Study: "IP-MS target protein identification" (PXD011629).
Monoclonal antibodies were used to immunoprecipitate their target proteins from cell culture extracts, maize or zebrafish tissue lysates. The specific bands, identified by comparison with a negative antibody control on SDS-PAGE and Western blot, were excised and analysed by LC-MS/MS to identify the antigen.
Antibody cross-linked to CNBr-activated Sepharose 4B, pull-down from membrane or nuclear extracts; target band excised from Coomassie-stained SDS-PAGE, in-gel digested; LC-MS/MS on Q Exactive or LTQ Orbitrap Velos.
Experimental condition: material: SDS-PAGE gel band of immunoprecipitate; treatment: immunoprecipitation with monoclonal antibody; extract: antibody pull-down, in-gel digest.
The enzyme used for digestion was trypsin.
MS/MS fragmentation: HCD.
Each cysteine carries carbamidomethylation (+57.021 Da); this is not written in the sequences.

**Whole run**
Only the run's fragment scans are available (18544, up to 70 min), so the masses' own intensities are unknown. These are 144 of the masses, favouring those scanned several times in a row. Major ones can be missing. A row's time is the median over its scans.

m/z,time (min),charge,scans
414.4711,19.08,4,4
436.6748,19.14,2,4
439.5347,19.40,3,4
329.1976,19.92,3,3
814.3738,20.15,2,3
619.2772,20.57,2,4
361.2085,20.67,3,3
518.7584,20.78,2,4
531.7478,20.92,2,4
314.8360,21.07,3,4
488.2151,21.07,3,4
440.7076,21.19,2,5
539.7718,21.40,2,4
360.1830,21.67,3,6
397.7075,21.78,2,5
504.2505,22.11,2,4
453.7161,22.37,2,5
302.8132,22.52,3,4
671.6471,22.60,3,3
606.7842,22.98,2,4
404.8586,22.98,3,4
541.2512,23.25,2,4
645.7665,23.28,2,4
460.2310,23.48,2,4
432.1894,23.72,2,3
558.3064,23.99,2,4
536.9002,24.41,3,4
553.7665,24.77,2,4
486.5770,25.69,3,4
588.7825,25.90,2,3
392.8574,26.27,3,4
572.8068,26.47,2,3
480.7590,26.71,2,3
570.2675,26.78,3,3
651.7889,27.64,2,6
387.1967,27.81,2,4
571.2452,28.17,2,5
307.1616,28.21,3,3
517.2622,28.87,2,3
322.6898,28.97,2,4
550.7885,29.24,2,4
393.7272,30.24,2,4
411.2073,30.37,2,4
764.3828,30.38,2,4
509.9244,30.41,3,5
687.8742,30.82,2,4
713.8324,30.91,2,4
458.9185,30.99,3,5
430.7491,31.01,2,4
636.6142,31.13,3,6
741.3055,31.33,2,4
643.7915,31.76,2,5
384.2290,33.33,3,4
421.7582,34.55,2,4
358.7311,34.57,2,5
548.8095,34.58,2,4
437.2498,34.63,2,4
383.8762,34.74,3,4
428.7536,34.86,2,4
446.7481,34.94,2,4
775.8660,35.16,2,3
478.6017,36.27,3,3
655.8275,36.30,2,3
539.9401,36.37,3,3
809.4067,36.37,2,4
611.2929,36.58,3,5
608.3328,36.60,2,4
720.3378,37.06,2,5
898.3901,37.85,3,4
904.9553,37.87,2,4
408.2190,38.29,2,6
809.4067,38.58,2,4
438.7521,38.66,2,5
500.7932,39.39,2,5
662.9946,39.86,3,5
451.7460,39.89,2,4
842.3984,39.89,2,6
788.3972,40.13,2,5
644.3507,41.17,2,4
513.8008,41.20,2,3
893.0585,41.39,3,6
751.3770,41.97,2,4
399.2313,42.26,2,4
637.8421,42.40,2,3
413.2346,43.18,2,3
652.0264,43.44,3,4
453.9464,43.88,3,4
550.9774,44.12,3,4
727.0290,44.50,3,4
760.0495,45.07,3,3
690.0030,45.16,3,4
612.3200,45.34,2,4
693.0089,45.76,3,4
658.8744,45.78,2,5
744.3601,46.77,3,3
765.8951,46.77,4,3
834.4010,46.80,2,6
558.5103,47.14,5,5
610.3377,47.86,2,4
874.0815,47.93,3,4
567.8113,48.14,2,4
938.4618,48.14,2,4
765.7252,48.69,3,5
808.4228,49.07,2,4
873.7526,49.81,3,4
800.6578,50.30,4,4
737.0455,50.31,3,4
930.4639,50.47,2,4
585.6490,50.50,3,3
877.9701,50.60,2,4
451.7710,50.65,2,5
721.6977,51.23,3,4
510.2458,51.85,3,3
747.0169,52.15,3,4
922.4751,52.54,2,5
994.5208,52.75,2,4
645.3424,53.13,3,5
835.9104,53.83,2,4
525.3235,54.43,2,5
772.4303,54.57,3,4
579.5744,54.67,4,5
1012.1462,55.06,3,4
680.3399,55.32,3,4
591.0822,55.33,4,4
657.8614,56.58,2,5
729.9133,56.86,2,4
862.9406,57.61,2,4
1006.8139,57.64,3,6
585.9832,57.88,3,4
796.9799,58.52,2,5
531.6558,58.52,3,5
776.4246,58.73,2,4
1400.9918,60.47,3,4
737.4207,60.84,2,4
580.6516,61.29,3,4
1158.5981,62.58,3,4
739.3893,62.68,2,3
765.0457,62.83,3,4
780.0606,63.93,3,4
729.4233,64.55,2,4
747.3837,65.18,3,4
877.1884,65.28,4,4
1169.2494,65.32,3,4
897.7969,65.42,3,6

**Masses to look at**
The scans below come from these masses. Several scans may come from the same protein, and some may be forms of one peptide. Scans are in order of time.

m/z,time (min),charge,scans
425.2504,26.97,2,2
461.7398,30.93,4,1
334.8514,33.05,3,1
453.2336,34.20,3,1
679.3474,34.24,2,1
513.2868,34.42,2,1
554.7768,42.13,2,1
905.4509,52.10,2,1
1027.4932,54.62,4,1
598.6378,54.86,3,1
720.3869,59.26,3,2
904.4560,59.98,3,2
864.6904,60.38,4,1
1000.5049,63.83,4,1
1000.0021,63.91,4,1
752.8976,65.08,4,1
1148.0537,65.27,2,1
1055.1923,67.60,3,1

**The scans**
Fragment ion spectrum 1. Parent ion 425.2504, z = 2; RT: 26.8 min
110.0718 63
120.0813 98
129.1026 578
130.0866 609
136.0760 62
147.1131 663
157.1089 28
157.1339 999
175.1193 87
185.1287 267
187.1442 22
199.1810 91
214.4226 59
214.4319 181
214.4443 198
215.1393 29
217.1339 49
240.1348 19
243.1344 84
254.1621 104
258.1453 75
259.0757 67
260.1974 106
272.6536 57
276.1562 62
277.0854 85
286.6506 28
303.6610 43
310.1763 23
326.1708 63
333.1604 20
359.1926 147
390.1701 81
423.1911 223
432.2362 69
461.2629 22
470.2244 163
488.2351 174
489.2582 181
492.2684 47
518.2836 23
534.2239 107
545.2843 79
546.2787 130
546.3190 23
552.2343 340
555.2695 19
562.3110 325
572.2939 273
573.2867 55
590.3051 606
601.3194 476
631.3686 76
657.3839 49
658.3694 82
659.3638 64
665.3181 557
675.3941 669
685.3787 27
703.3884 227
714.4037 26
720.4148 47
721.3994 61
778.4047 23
What it could be:
* RFGAGTLK	99%
From: Rab-like protein 3 (RABL3, Q5HYI8, Homo sapiens)
Peak annotations: 120.0813: F immonium | 129.1026: y1-H2O+ | 130.0866: y1-NH3+ | 147.1131: y1+ | 260.1974: y2+ | 286.6506: b6-H2O++ | 432.2362: b4+ | 461.2629: a5+ | 489.2582: b5+ | 562.3110: a6+ | 572.2939: b6-H2O+ | 590.3051: b6+ | 675.3941: a7+ | 685.3787: b7-H2O+ | 703.3884: b7+

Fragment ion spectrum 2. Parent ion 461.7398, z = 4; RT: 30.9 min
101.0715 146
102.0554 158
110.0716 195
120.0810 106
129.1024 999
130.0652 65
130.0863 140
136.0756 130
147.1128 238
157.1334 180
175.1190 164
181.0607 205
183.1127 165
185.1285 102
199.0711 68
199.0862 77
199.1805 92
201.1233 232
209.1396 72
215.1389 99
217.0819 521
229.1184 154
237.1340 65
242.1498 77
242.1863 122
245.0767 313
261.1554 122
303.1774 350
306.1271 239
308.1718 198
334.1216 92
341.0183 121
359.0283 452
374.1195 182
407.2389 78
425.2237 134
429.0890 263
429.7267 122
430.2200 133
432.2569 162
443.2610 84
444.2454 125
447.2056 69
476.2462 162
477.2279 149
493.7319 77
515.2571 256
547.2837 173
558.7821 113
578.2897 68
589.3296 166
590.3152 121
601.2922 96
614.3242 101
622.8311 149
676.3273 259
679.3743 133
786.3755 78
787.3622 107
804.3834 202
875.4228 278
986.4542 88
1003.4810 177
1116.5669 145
What it could be:
* LDEELKIQAQEDREK	99%
From: Mitochondrial import inner membrane translocase subunit TIM16 (PAM16, Q9Y3D7, Homo sapiens) (or a close relative)
Peak annotations: 101.0715: Q immonium | 102.0554: E immonium | 129.1024: y1-H2O+ | 130.0863: y1-NH3+ | 147.1128: y1+ | 201.1233: a2+ | 229.1184: b2+ | 374.1195: internal DEE | 432.2569: y3+ | 493.7319: y8-NH3++ | 547.2837: y4+ | 558.7821: y9++ | 614.3242: y10-NH3++ | 622.8311: y10++ | 676.3273: y5+ | 679.3743: y11++ | 786.3755: y6-H2O+ | 787.3622: y6-NH3+ | 804.3834: y6+ | 875.4228: y7+ | 986.4542: y8-NH3+ | 1003.4810: y8+ | 1116.5669: y9+

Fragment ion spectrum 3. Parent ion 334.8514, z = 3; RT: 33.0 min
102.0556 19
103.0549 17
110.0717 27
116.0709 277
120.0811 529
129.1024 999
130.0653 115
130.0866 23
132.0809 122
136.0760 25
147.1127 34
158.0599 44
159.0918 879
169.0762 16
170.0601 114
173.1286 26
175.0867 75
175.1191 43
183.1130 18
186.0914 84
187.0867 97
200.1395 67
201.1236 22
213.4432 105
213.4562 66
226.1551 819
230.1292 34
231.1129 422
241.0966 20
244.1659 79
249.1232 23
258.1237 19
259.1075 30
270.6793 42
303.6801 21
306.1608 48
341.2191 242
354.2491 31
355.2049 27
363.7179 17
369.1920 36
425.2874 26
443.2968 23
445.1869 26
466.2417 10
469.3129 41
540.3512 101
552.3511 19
What it could be:
* EFWAKPKP	99%
From: HIG1 domain family member 1A, mitochondrial (HIGD1A, Q9Y241, Homo sapiens)
Peak annotations: 102.0556: a1+ | 116.0709: y1+ | 120.0811: F immonium | 159.0918: W immonium | 226.1551: y2-H2O+ | 244.1659: y2+ | 249.1232: a2+ | 259.1075: b2-H2O+ | 270.6793: y5++ | 341.2191: y3+ | 354.2491: internal KPK | 355.2049: y6-NH3++ | 363.7179: y6++ | 425.2874: internal AKPK | 445.1869: b3-H2O+ | 469.3129: y4+ | 540.3512: y5+

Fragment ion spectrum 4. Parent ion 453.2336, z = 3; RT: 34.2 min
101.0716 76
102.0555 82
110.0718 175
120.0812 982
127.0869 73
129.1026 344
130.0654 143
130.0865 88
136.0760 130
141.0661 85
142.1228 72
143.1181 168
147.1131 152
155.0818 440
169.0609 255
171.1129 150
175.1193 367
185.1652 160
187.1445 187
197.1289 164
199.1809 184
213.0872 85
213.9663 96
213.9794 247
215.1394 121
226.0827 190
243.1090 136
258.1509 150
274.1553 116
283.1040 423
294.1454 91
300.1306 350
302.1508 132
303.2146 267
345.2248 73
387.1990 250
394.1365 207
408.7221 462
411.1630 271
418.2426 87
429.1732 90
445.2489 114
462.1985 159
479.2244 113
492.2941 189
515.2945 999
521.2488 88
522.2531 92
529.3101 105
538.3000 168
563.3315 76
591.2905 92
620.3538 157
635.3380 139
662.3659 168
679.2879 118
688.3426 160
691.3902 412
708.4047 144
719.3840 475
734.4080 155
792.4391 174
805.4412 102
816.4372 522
What it could be:
* EGNQIPGFPDRK	99%
From: Rab-like protein 3 (RABL3, Q5HYI8, Homo sapiens)
Peak annotations: 101.0716: Q immonium | 102.0555: a1+ | 120.0812: F immonium | 127.0869: internal PG-CO | 129.1026: y1-H2O+ | 130.0865: y1-NH3+ | 147.1131: y1+ | 155.0818: internal PG | 169.0609: b2-H2O+ | 213.0872: internal PD | 243.1090: internal NQ | 258.1509: y4++ | 283.1040: b3-H2O+ | 300.1306: internal GNQ | 302.1508: internal PGF | 303.2146: y2+ | 408.7221: y7++ | 411.1630: b4-H2O+ | 418.2426: y3+ | 429.1732: b4+ | 515.2945: y4+ | 662.3659: y5+ | 719.3840: y6+ | 816.4372: y7+

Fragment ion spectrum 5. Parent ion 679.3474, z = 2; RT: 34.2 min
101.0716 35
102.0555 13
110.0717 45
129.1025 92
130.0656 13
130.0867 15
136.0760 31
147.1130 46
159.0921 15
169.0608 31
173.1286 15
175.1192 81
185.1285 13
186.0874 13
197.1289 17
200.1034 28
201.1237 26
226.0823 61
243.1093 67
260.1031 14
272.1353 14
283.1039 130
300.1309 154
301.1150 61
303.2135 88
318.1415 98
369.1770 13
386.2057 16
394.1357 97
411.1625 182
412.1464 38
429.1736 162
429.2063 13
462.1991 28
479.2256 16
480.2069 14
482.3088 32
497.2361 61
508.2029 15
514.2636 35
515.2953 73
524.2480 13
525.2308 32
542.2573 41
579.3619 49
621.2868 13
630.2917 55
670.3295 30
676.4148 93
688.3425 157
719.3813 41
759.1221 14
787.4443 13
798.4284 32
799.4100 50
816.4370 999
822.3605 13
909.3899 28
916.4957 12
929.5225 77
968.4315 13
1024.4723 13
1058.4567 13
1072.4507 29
The same neutral mass as scan 4, in a different charge state and at about the same time. Shared peaks include scan 4's b4+, y1+, y2+, y4+, y6+ and y7+.
What it could be:
* EGNQIPGFPDRK	99%
From: Rab-like protein 3 (RABL3, Q5HYI8, Homo sapiens)
Peak annotations: 101.0716: Q immonium | 102.0555: a1+ | 129.1025: y1-H2O+ | 130.0867: y1-NH3+ | 147.1130: y1+ | 169.0608: b2-H2O+ | 243.1093: internal NQ | 272.1353: internal DR | 283.1039: b3-H2O+ | 300.1309: internal GNQ | 301.1150: b3+ | 303.2135: y2+ | 411.1625: b4-H2O+ | 412.1464: b4-NH3+ | 429.1736: b4+ | 514.2636: a5+ | 515.2953: y4+ | 524.2480: b5-H2O+ | 525.2308: b5-NH3+ | 542.2573: b5+ | 670.3295: internal PGFPDR | 719.3813: y6+ | 798.4284: y7-H2O+ | 799.4100: y7-NH3+ | 816.4370: y7+ | 929.5225: y8+

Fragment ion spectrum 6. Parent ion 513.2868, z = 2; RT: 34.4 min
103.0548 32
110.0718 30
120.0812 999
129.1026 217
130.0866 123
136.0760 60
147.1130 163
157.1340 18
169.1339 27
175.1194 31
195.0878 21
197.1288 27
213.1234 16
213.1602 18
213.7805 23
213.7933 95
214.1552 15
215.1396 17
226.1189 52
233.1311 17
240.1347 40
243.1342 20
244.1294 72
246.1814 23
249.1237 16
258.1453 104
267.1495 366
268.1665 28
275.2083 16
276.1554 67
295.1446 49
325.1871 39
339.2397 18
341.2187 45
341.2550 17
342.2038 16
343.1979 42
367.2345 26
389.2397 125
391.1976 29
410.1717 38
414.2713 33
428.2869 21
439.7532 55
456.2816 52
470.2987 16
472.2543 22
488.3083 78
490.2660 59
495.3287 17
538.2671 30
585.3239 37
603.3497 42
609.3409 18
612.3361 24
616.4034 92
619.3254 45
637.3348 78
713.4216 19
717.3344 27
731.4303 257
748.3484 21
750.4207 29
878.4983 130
What it could be:
* FFDKVIEK	99%
From: Rab-like protein 3 (RABL3, Q5HYI8, Homo sapiens)
Peak annotations: 120.0812: F immonium | 129.1026: y1-H2O+ | 130.0866: y1-NH3+ | 147.1130: y1+ | 213.1602: internal VI | 215.1396: internal IE-CO | 243.1342: internal IE | 244.1294: internal DK | 258.1453: y2-H2O+ | 267.1495: a2+ | 276.1554: y2+ | 295.1446: b2+ | 341.2550: internal KVI | 342.2038: internal VIE | 343.1979: internal DKV | 389.2397: y3+ | 391.1976: internal FDK | 410.1717: b3+ | 439.7532: y7++ | 456.2816: internal DKVI | 470.2987: y4-H2O+ | 488.3083: y4+ | 490.2660: internal FDKV | 538.2671: b4+ | 609.3409: a5+ | 616.4034: y5+ | 619.3254: b5-H2O+ | 637.3348: b5+ | 713.4216: y6-H2O+ | 731.4303: y6+ | 750.4207: b6+ | 878.4983: y7+

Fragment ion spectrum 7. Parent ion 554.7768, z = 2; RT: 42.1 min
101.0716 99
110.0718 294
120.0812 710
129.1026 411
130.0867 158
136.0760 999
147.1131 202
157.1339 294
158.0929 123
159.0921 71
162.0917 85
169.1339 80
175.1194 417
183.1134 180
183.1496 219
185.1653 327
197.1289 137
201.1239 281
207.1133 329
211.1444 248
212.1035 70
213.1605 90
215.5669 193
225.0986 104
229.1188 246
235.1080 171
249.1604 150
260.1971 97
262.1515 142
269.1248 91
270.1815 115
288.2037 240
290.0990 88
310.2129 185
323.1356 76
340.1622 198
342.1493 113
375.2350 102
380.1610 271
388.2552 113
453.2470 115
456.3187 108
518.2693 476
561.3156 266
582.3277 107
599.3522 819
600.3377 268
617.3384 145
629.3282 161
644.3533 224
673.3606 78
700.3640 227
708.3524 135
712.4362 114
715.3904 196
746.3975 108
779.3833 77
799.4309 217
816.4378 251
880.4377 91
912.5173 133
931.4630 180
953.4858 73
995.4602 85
What it could be:
* LDTAM(ox)WLSR	99%
From: Transmembrane protein 33 (TMEM33, P57088, Homo sapiens)
Peak annotations: 158.0929: y1-NH3+ | 159.0921: W immonium | 175.1194: y1+ | 201.1239: a2+ | 229.1188: b2+ | 262.1515: y2+ | 375.2350: y3+ | 561.3156: y4+ | 644.3533: y5-CH4SO+ | 708.3524: y5+ | 715.3904: y6-CH4SO+ | 779.3833: y6+ | 816.4378: y7-CH4SO+ | 880.4377: y7+ | 931.4630: y8-CH4SO+ | 995.4602: y8+

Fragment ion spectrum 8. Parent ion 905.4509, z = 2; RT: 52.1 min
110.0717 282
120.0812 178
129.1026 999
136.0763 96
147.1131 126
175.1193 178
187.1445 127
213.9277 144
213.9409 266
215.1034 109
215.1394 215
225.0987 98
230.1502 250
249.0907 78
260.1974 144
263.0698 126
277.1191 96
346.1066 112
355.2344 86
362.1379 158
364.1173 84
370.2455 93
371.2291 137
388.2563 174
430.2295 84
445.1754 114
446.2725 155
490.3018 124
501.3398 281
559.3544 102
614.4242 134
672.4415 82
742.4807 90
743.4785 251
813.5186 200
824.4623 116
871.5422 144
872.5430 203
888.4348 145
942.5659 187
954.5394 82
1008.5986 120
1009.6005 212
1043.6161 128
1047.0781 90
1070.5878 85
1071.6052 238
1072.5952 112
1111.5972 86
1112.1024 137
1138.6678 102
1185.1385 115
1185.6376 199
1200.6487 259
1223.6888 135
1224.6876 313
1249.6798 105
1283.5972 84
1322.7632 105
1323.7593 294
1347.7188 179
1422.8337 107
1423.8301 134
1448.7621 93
What it could be:
* VDM(ox)TFEEEAQLLQLK	99%
From: Peptidyl-prolyl cis-trans isomerase FKBP8 (FKBP8, Q14318, Homo sapiens)
Peak annotations: 120.0812: F immonium | 129.1026: y1-H2O+ | 147.1131: y1+ | 215.1034: b2+ | 260.1974: y2+ | 346.1066: internal DM(ox)T-H2O | 355.2344: internal QLL | 362.1379: b3+ | 364.1173: internal DM(ox)T | 370.2455: y3-H2O+ | 371.2291: y3-NH3+ | 388.2563: y3+ | 445.1754: b4-H2O+ | 501.3398: y4+ | 614.4242: y5+ | 742.4807: y6+ | 813.5186: y7+ | 942.5659: y8+ | 1071.6052: y9+ | 1200.6487: y10+ | 1347.7188: y11+ | 1448.7621: y12+

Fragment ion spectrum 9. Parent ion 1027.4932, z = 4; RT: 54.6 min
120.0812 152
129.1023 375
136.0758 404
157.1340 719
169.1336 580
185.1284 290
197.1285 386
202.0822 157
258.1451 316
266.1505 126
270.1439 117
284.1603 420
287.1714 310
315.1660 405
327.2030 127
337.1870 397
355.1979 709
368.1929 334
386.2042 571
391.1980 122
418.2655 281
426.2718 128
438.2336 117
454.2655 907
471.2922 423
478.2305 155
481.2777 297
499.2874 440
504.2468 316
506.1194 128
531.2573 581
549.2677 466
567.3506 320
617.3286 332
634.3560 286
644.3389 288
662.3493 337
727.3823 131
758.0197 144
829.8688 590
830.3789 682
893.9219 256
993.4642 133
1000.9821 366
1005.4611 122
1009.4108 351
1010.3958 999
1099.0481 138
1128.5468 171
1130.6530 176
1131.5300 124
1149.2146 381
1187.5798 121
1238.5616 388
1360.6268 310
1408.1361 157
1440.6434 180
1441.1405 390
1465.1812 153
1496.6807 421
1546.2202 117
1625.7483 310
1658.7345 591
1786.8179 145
What it could be:
* ALSGGLYPVSAVLCDDDIM(ox)LTIKPGEHGSTYGGNPLGCR	90%
From: Ornithine aminotransferase, mitochondrial (OAT, P04181, Homo sapiens)
Peak annotations: 136.0758: Y immonium | 157.1340: a2+ | 185.1284: b2+ | 202.0822: internal SGG | 258.1451: internal LSG | 266.1505: internal PVS-H2O | 284.1603: internal PVS | 315.1660: internal LSGG | 355.1979: internal PVSA | 368.1929: b5-H2O+ | 386.2042: b5+ | 391.1980: internal GGLY | 454.2655: internal PVSAV | 471.2922: a6+ | 481.2777: b6-H2O+ | 499.2874: b6+ | 506.1194: internal CDDD | 567.3506: internal PVSAVL | 634.3560: a7+ | 644.3389: b7-H2O+ | 662.3493: b7+ | 829.8688: y16++ | 893.9219: y17++ | 993.4642: y9+ | 1000.9821: y19++ | 1149.2146: y32+++ | 1187.5798: y22++ | 1238.5616: y12+ | 1496.6807: y27++ | 1546.2202: y28++ | 1658.7345: y16+ | 1786.8179: y17+

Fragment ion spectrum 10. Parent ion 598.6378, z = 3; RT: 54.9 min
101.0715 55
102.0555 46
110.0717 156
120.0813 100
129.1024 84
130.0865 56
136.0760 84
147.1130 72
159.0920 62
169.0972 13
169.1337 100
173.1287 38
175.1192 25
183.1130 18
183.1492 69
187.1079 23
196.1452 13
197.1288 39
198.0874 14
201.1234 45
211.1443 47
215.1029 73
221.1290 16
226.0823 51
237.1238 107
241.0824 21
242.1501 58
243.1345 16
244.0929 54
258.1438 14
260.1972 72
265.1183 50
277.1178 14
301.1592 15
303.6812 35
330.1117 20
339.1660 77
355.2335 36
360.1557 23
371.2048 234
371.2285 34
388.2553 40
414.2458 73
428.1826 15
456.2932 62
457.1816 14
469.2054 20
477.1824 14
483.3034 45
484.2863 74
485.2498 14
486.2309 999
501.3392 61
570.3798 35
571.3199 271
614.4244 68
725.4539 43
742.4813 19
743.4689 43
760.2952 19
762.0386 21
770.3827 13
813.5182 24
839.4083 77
Compared with scan 8, this peptide measures about 16.00 Da lighter. The peaks in common include that scan's b2+, y1+, y2+, y3+, y4+, y5+, y6+ and y7+.
What it could be:
* VDMTFEEEAQLLQLK	99%
From: Peptidyl-prolyl cis-trans isomerase FKBP8 (FKBP8, Q14318, Homo sapiens)
Peak annotations: 101.0715: Q immonium | 102.0555: E immonium | 120.0813: F immonium | 129.1024: y1-H2O+ | 130.0865: y1-NH3+ | 147.1130: y1+ | 187.1079: a2+ | 215.1029: b2+ | 260.1972: y2+ | 371.2285: y3-NH3+ | 388.2553: y3+ | 501.3392: y4+ | 614.4244: y5+ | 725.4539: y6-NH3+ | 742.4813: y6+ | 813.5182: y7+ | 839.4083: y14-NH3++

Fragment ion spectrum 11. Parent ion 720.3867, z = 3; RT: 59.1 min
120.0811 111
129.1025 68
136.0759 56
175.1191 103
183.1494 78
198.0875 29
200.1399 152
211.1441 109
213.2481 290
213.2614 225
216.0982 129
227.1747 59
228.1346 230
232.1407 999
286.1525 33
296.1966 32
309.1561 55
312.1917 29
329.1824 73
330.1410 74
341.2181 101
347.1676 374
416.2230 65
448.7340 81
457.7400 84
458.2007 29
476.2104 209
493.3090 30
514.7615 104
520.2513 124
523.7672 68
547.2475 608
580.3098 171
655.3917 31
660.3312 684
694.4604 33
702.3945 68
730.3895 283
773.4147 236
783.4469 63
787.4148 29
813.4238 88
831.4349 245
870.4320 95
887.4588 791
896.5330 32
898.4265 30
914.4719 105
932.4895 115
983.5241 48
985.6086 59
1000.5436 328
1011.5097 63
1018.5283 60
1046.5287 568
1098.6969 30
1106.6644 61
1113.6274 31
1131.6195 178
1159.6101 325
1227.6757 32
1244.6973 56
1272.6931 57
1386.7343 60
What it could be:
* ERFSPLTTNLINLLAENGR isolated at M+1	90%
From: ATP synthase peripheral stalk subunit OSCP, mitochondrial (ATP5PO, P48047, Homo sapiens)
Peak annotations: 120.0811: F immonium | 175.1191: y1+ | 232.1407: y2+ | 286.1525: b2+ | 309.1561: b5++ | 312.1917: internal PLT | 329.1824: internal TNL | 341.2181: internal NLI | 416.2230: b7++ | 457.7400: b8-H2O++ | 458.2007: y4-NH3+ | 514.7615: b9-H2O++ | 520.2513: b4+ | 523.7672: b9++ | 580.3098: b10++ | 702.3945: a6+ | 730.3895: b6+ | 813.4238: b7-H2O+ | 831.4349: b7+ | 914.4719: b8-H2O+ | 932.4895: b8+ | 983.5241: b18-H2O++ | 1018.5283: a9+ | 1046.5287: b9+ | 1131.6195: a10+ | 1159.6101: b10+ | 1244.6973: a11+ | 1272.6931: b11+ | 1386.7343: b12+
Another precursor seems to contribute: WFPLLGAPAGAALR, 2+, precursor 720.41. Ions: 655.3917: y7+ | 783.4469: y9+ | 896.5330: y10+ | 1106.6644: y12+

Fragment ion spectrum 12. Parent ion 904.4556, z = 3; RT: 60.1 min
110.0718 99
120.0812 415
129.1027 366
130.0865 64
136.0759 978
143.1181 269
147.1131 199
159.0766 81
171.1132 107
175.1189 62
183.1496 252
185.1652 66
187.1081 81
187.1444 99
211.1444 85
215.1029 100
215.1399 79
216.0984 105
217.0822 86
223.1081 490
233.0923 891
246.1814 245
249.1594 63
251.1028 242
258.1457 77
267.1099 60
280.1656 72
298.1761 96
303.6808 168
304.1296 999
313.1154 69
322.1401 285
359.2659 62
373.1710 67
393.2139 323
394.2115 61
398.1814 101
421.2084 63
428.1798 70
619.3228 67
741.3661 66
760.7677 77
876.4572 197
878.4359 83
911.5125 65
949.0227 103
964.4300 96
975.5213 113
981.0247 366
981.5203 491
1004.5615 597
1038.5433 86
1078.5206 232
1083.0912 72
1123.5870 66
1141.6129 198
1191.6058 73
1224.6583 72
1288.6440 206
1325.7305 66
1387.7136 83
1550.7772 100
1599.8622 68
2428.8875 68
What it could be:
* YSAVDTNPLSLYVM(ox)HPFWNTIVK	99%
From: Ethanolaminephosphotransferase 1 (SELENOI, Q9C0D9, Homo sapiens)
Peak annotations: 110.0718: H immonium | 120.0812: F immonium | 129.1027: y1-H2O+ | 130.0865: y1-NH3+ | 136.0759: Y immonium | 143.1181: internal AV-CO | 147.1131: y1+ | 159.0766: internal SA | 171.1132: internal AV | 183.1496: internal PL-CO | 187.1081: internal VD-CO | 187.1444: internal TI-CO | 211.1444: internal PL | 215.1029: internal VD | 215.1399: internal TI | 216.0984: internal TN | 217.0822: internal DT | 223.1081: a2+ | 233.0923: b2-H2O+ | 246.1814: y2+ | 251.1028: b2+ | 258.1457: internal SAV | 280.1656: internal PLS-H2O | 298.1761: internal PLS | 304.1296: b3-H2O+ | 322.1401: b3+ | 359.2659: y3+ | 373.1710: internal SAVD | 393.2139: a4+ | 421.2084: b4+ | 428.1798: internal DTNP | 949.0227: y16-CH4SO++ | 981.0247: y16++ | 981.5203: y16++ iso1 | 1004.5615: y8+ | 1141.6129: y9+ | 1224.6583: y10-CH4SO+ | 1288.6440: y10+ | 1387.7136: y11+ | 1550.7772: y12+ | 1599.8622: y13-CH4SO+

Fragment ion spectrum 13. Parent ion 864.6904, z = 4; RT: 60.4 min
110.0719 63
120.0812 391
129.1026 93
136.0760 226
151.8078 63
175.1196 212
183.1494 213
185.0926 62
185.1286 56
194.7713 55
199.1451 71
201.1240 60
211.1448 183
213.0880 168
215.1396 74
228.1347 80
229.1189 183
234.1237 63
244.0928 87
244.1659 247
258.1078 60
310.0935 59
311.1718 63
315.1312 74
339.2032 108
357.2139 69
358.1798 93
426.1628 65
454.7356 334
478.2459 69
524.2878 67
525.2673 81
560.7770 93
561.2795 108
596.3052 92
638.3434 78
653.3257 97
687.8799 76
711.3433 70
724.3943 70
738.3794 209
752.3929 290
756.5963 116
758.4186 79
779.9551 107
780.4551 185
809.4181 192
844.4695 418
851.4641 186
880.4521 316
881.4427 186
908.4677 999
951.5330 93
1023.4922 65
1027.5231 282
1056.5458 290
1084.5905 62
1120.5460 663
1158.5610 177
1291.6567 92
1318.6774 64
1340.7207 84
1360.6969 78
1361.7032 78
What it could be:
* ALQDPNVAAFMVEPIQGEAGVVVPDPGYLM(ox)GVR	90%
From: Ornithine aminotransferase, mitochondrial (OAT, P04181, Homo sapiens)
Peak annotations: 120.0812: F immonium | 136.0760: Y immonium | 175.1196: y1+ | 183.1494: internal PI-CO | 185.0926: internal DP-CO | 185.1286: b2+ | 199.1451: internal VV | 201.1240: internal VE-CO | 211.1448: internal PI | 213.0880: internal DP | 228.1347: internal AGV | 229.1189: internal VE | 244.0928: internal QD | 258.1078: internal GEA | 311.1718: internal PNV | 315.1312: internal QGE | 339.2032: internal PIQ | 454.7356: y8++ | 478.2459: y4+ | 525.2673: b5+ | 560.7770: y10++ | 561.2795: y10++ iso1 | 596.3052: internal PIQGEA | 738.3794: b7+ | 809.4181: b8+ | 844.4695: y8-CH4SO+ | 880.4521: b9+ | 908.4677: y8+ | 1023.4922: y9+ | 1027.5231: b10+ | 1056.5458: y10-CH4SO+ | 1120.5460: y10+ | 1158.5610: b11+ | 1318.6774: y12+

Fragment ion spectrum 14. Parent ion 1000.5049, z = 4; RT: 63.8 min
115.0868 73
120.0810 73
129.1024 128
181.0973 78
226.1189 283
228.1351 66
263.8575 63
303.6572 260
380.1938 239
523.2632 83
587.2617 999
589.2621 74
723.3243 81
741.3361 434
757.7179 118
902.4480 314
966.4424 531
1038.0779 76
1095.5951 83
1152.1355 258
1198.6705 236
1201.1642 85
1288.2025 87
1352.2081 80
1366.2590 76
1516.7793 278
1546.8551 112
What it could be:
* M(ox)RGPEPGPQPTMEGDVLDTLEALGYKGPLLEEQALTK isolated at M+2	60%
From: Protein FAM98B (FAM98B, Q52LJ0, Homo sapiens), if the peptide is right
Peak annotations: 129.1024: y1-H2O+ | 226.1189: internal PQ | 380.1938: internal PGPQ | 523.2632: b5-CH4SO+ | 587.2617: b5+ | 723.3243: b7-H2O+ | 741.3361: b7+ | 902.4480: b9-CH4SO+ | 966.4424: b9+ | 1198.6705: y11+ | 1201.1642: y22++ | 1546.8551: y14+

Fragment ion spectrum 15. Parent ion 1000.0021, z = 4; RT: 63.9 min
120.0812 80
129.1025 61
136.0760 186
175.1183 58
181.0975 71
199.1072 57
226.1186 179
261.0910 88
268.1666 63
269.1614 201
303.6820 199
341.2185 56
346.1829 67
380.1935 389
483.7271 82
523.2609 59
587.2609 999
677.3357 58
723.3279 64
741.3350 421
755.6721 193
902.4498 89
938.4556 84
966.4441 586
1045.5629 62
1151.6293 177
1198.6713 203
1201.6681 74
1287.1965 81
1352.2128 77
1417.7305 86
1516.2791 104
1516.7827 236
What it could be:
* M(ox)RGPEPGPQPTMEGDVLDTLEALGYKGPLLEEQALTK	60%
From: Protein FAM98B (FAM98B, Q52LJ0, Homo sapiens), if the peptide is right
Peak annotations: 129.1025: y1-H2O+ | 136.0760: Y immonium | 181.0975: internal PT-H2O | 199.1072: internal PT | 226.1186: internal PQ | 261.0910: internal ME | 268.1666: internal GPL | 380.1935: internal PGPQ | 483.7271: b9++ | 523.2609: b5-CH4SO+ | 587.2609: b5+ | 677.3357: b7-CH4SO+ | 723.3279: b7-H2O+ | 741.3350: b7+ | 902.4498: b9-CH4SO+ | 938.4556: a9+ | 966.4441: b9+ | 1151.6293: y21++ | 1198.6713: y11+ | 1287.1965: y24++ | 1516.2791: y28++ | 1516.7827: y28++ iso1

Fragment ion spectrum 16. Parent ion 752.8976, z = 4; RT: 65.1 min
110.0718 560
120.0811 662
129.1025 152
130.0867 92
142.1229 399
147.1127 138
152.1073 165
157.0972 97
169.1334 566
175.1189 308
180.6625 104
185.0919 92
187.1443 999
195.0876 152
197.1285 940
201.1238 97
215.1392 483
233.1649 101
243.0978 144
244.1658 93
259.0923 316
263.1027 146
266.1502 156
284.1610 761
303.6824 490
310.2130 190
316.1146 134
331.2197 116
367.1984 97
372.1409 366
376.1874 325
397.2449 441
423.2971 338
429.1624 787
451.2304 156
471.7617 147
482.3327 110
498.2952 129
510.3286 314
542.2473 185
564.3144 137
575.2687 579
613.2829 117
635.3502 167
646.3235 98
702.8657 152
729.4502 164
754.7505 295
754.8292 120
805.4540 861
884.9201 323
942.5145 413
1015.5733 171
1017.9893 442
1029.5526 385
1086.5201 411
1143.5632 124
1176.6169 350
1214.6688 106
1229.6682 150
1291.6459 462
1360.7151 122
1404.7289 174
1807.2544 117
What it could be:
* ITSPVLIIHGTEDEVIDFSHGLALFER	99%
From: Alpha/beta hydrolase domain-containing protein 17B (ABHD17B, Q5VST6, Homo sapiens)
Peak annotations: 110.0718: H immonium | 120.0811: F immonium | 157.0972: internal SP-CO | 175.1189: y1+ | 185.0919: internal SP | 187.1443: a2+ | 195.0876: internal HG | 197.1285: b2-H2O+ | 215.1392: b2+ | 263.1027: internal DF | 284.1610: b3-H2O+ | 310.2130: internal PVL | 376.1874: internal IDF | 397.2449: internal SPVL | 423.2971: internal PVLI | 451.2304: y3+ | 471.7617: y8++ | 498.2952: b5+ | 564.3144: y4+ | 635.3502: y5+ | 646.3235: y11++ | 702.8657: y12++ | 805.4540: y7+ | 942.5145: y8+ | 1017.9893: y18++ | 1029.5526: y9+ | 1086.5201: y19++ | 1176.6169: y10+ | 1291.6459: y11+ | 1404.7289: y12+

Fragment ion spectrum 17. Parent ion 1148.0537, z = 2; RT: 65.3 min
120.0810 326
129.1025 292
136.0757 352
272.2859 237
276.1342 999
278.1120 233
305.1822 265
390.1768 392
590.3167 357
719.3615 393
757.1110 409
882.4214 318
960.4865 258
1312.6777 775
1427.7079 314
What it could be:
* FQNYLAMDGFLLYELGDTGK	90%
From: Protein disulfide-isomerase TMX3 (TMX3, Q96JJ7, Homo sapiens)
Peak annotations: 120.0810: F immonium | 129.1025: y1-H2O+ | 136.0757: Y immonium | 276.1342: b2+ | 278.1120: internal NY | 305.1822: y3+ | 390.1768: b3+ | 590.3167: y6+ | 719.3615: y7+ | 882.4214: y8+ | 1312.6777: y12+ | 1427.7079: y13+

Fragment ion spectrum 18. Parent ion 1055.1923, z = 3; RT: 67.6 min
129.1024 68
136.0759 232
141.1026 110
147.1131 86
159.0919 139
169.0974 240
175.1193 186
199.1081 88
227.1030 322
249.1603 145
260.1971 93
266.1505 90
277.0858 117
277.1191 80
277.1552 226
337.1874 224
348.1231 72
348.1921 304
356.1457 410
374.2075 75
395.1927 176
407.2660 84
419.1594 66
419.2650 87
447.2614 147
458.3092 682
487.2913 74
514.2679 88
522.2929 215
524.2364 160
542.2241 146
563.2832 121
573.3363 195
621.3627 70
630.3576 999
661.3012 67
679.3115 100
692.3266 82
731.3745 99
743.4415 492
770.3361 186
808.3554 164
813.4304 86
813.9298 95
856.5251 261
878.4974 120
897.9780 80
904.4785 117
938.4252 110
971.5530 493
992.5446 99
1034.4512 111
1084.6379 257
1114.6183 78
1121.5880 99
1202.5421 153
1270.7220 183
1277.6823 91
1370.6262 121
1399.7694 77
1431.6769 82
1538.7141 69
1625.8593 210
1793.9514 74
What it could be:
* EFLAAM(ox)EPEPAPAPAPEEWLDILGN(deam)GLLR	99%
From: Peptidyl-prolyl cis-trans isomerase FKBP8 (FKBP8, Q14318, Homo sapiens)
Peak annotations: 141.1026: internal PA-CO | 159.0919: W immonium | 169.0974: internal PA | 175.1193: y1+ | 199.1081: internal EP-CO | 227.1030: internal EP | 266.1505: internal PAP | 277.0858: internal M(ox)E | 277.1191: b2+ | 337.1874: internal PAPA | 348.1231: internal AM(ox)E | 356.1457: internal EPE | 395.1927: internal PEPA | 419.1594: internal AAM(ox)E | 458.3092: y4+ | 514.2679: b5-H2O+ | 524.2364: internal PAPEE | 542.2241: internal PEEW | 563.2832: internal PEPAPA | 573.3363: y5+ | 630.3576: y6+ | 661.3012: b6-H2O+ | 679.3115: b6+ | 743.4415: y7+ | 770.3361: internal PEEWLD | 808.3554: b7+ | 813.4304: y14++ | 813.9298: y14++ iso1 | 856.5251: y8+ | 971.5530: y9+ | 1034.4512: b9+ | 1084.6379: y10+ | 1202.5421: b11+ | 1270.7220: y11+ | 1370.6262: b13+ | 1399.7694: y12+ | 1538.7141: b15+ | 1625.8593: y14+ | 1793.9514: y16+

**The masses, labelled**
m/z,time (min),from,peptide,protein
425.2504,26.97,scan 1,RFGAGTLK,RABL3
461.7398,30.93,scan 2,LDEELKIQAQEDREK,PAM16 (or a close relative)
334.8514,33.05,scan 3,EFWAKPKP,HIGD1A
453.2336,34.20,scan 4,EGNQIPGFPDRK,RABL3
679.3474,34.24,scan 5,EGNQIPGFPDRK,RABL3
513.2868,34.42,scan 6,FFDKVIEK,RABL3
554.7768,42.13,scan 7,LDTAM(ox)WLSR,TMEM33
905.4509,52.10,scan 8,VDM(ox)TFEEEAQLLQLK,FKBP8
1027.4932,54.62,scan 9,ALSGGLYPVSAVLCDDDIM(ox)LTIKPGEHGSTYGGNPLGCR,OAT
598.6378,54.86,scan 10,VDMTFEEEAQLLQLK,FKBP8
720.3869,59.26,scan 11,ERFSPLTTNLINLLAENGR isolated at M+1,ATP5PO
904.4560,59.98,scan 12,YSAVDTNPLSLYVM(ox)HPFWNTIVK,SELENOI
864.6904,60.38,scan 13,ALQDPNVAAFMVEPIQGEAGVVVPDPGYLM(ox)GVR,OAT
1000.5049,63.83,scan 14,M(ox)RGPEPGPQPTMEGDVLDTLEALGYKGPLLEEQALTK isolated at M+2 (uncertain),"FAM98B, if the peptide is right"
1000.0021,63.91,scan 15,M(ox)RGPEPGPQPTMEGDVLDTLEALGYKGPLLEEQALTK (uncertain),"FAM98B, if the peptide is right"
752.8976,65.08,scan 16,ITSPVLIIHGTEDEVIDFSHGLALFER,ABHD17B
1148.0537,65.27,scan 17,FQNYLAMDGFLLYELGDTGK,TMX3
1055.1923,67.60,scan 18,EFLAAM(ox)EPEPAPAPAPEEWLDILGN(deam)GLLR,FKBP8

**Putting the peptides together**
- Scans 1, 4, 5 and 6: 3 peptides of Rab-like protein 3 (RABL3, Q5HYI8, Homo sapiens). These scans cover residues 199-206 and 212-231 of its 236 residues.
- Scans 8, 10 and 18: 2 peptides of Peptidyl-prolyl cis-trans isomerase FKBP8 (FKBP8, Q14318, Homo sapiens). These scans cover residues 75-103 and 257-271 of its 412 residues.
- Scans 9 and 13: 2 peptides of Ornithine aminotransferase, mitochondrial (OAT, P04181, Homo sapiens). These scans cover residues 218-250 and 293-331 of its 439 residues.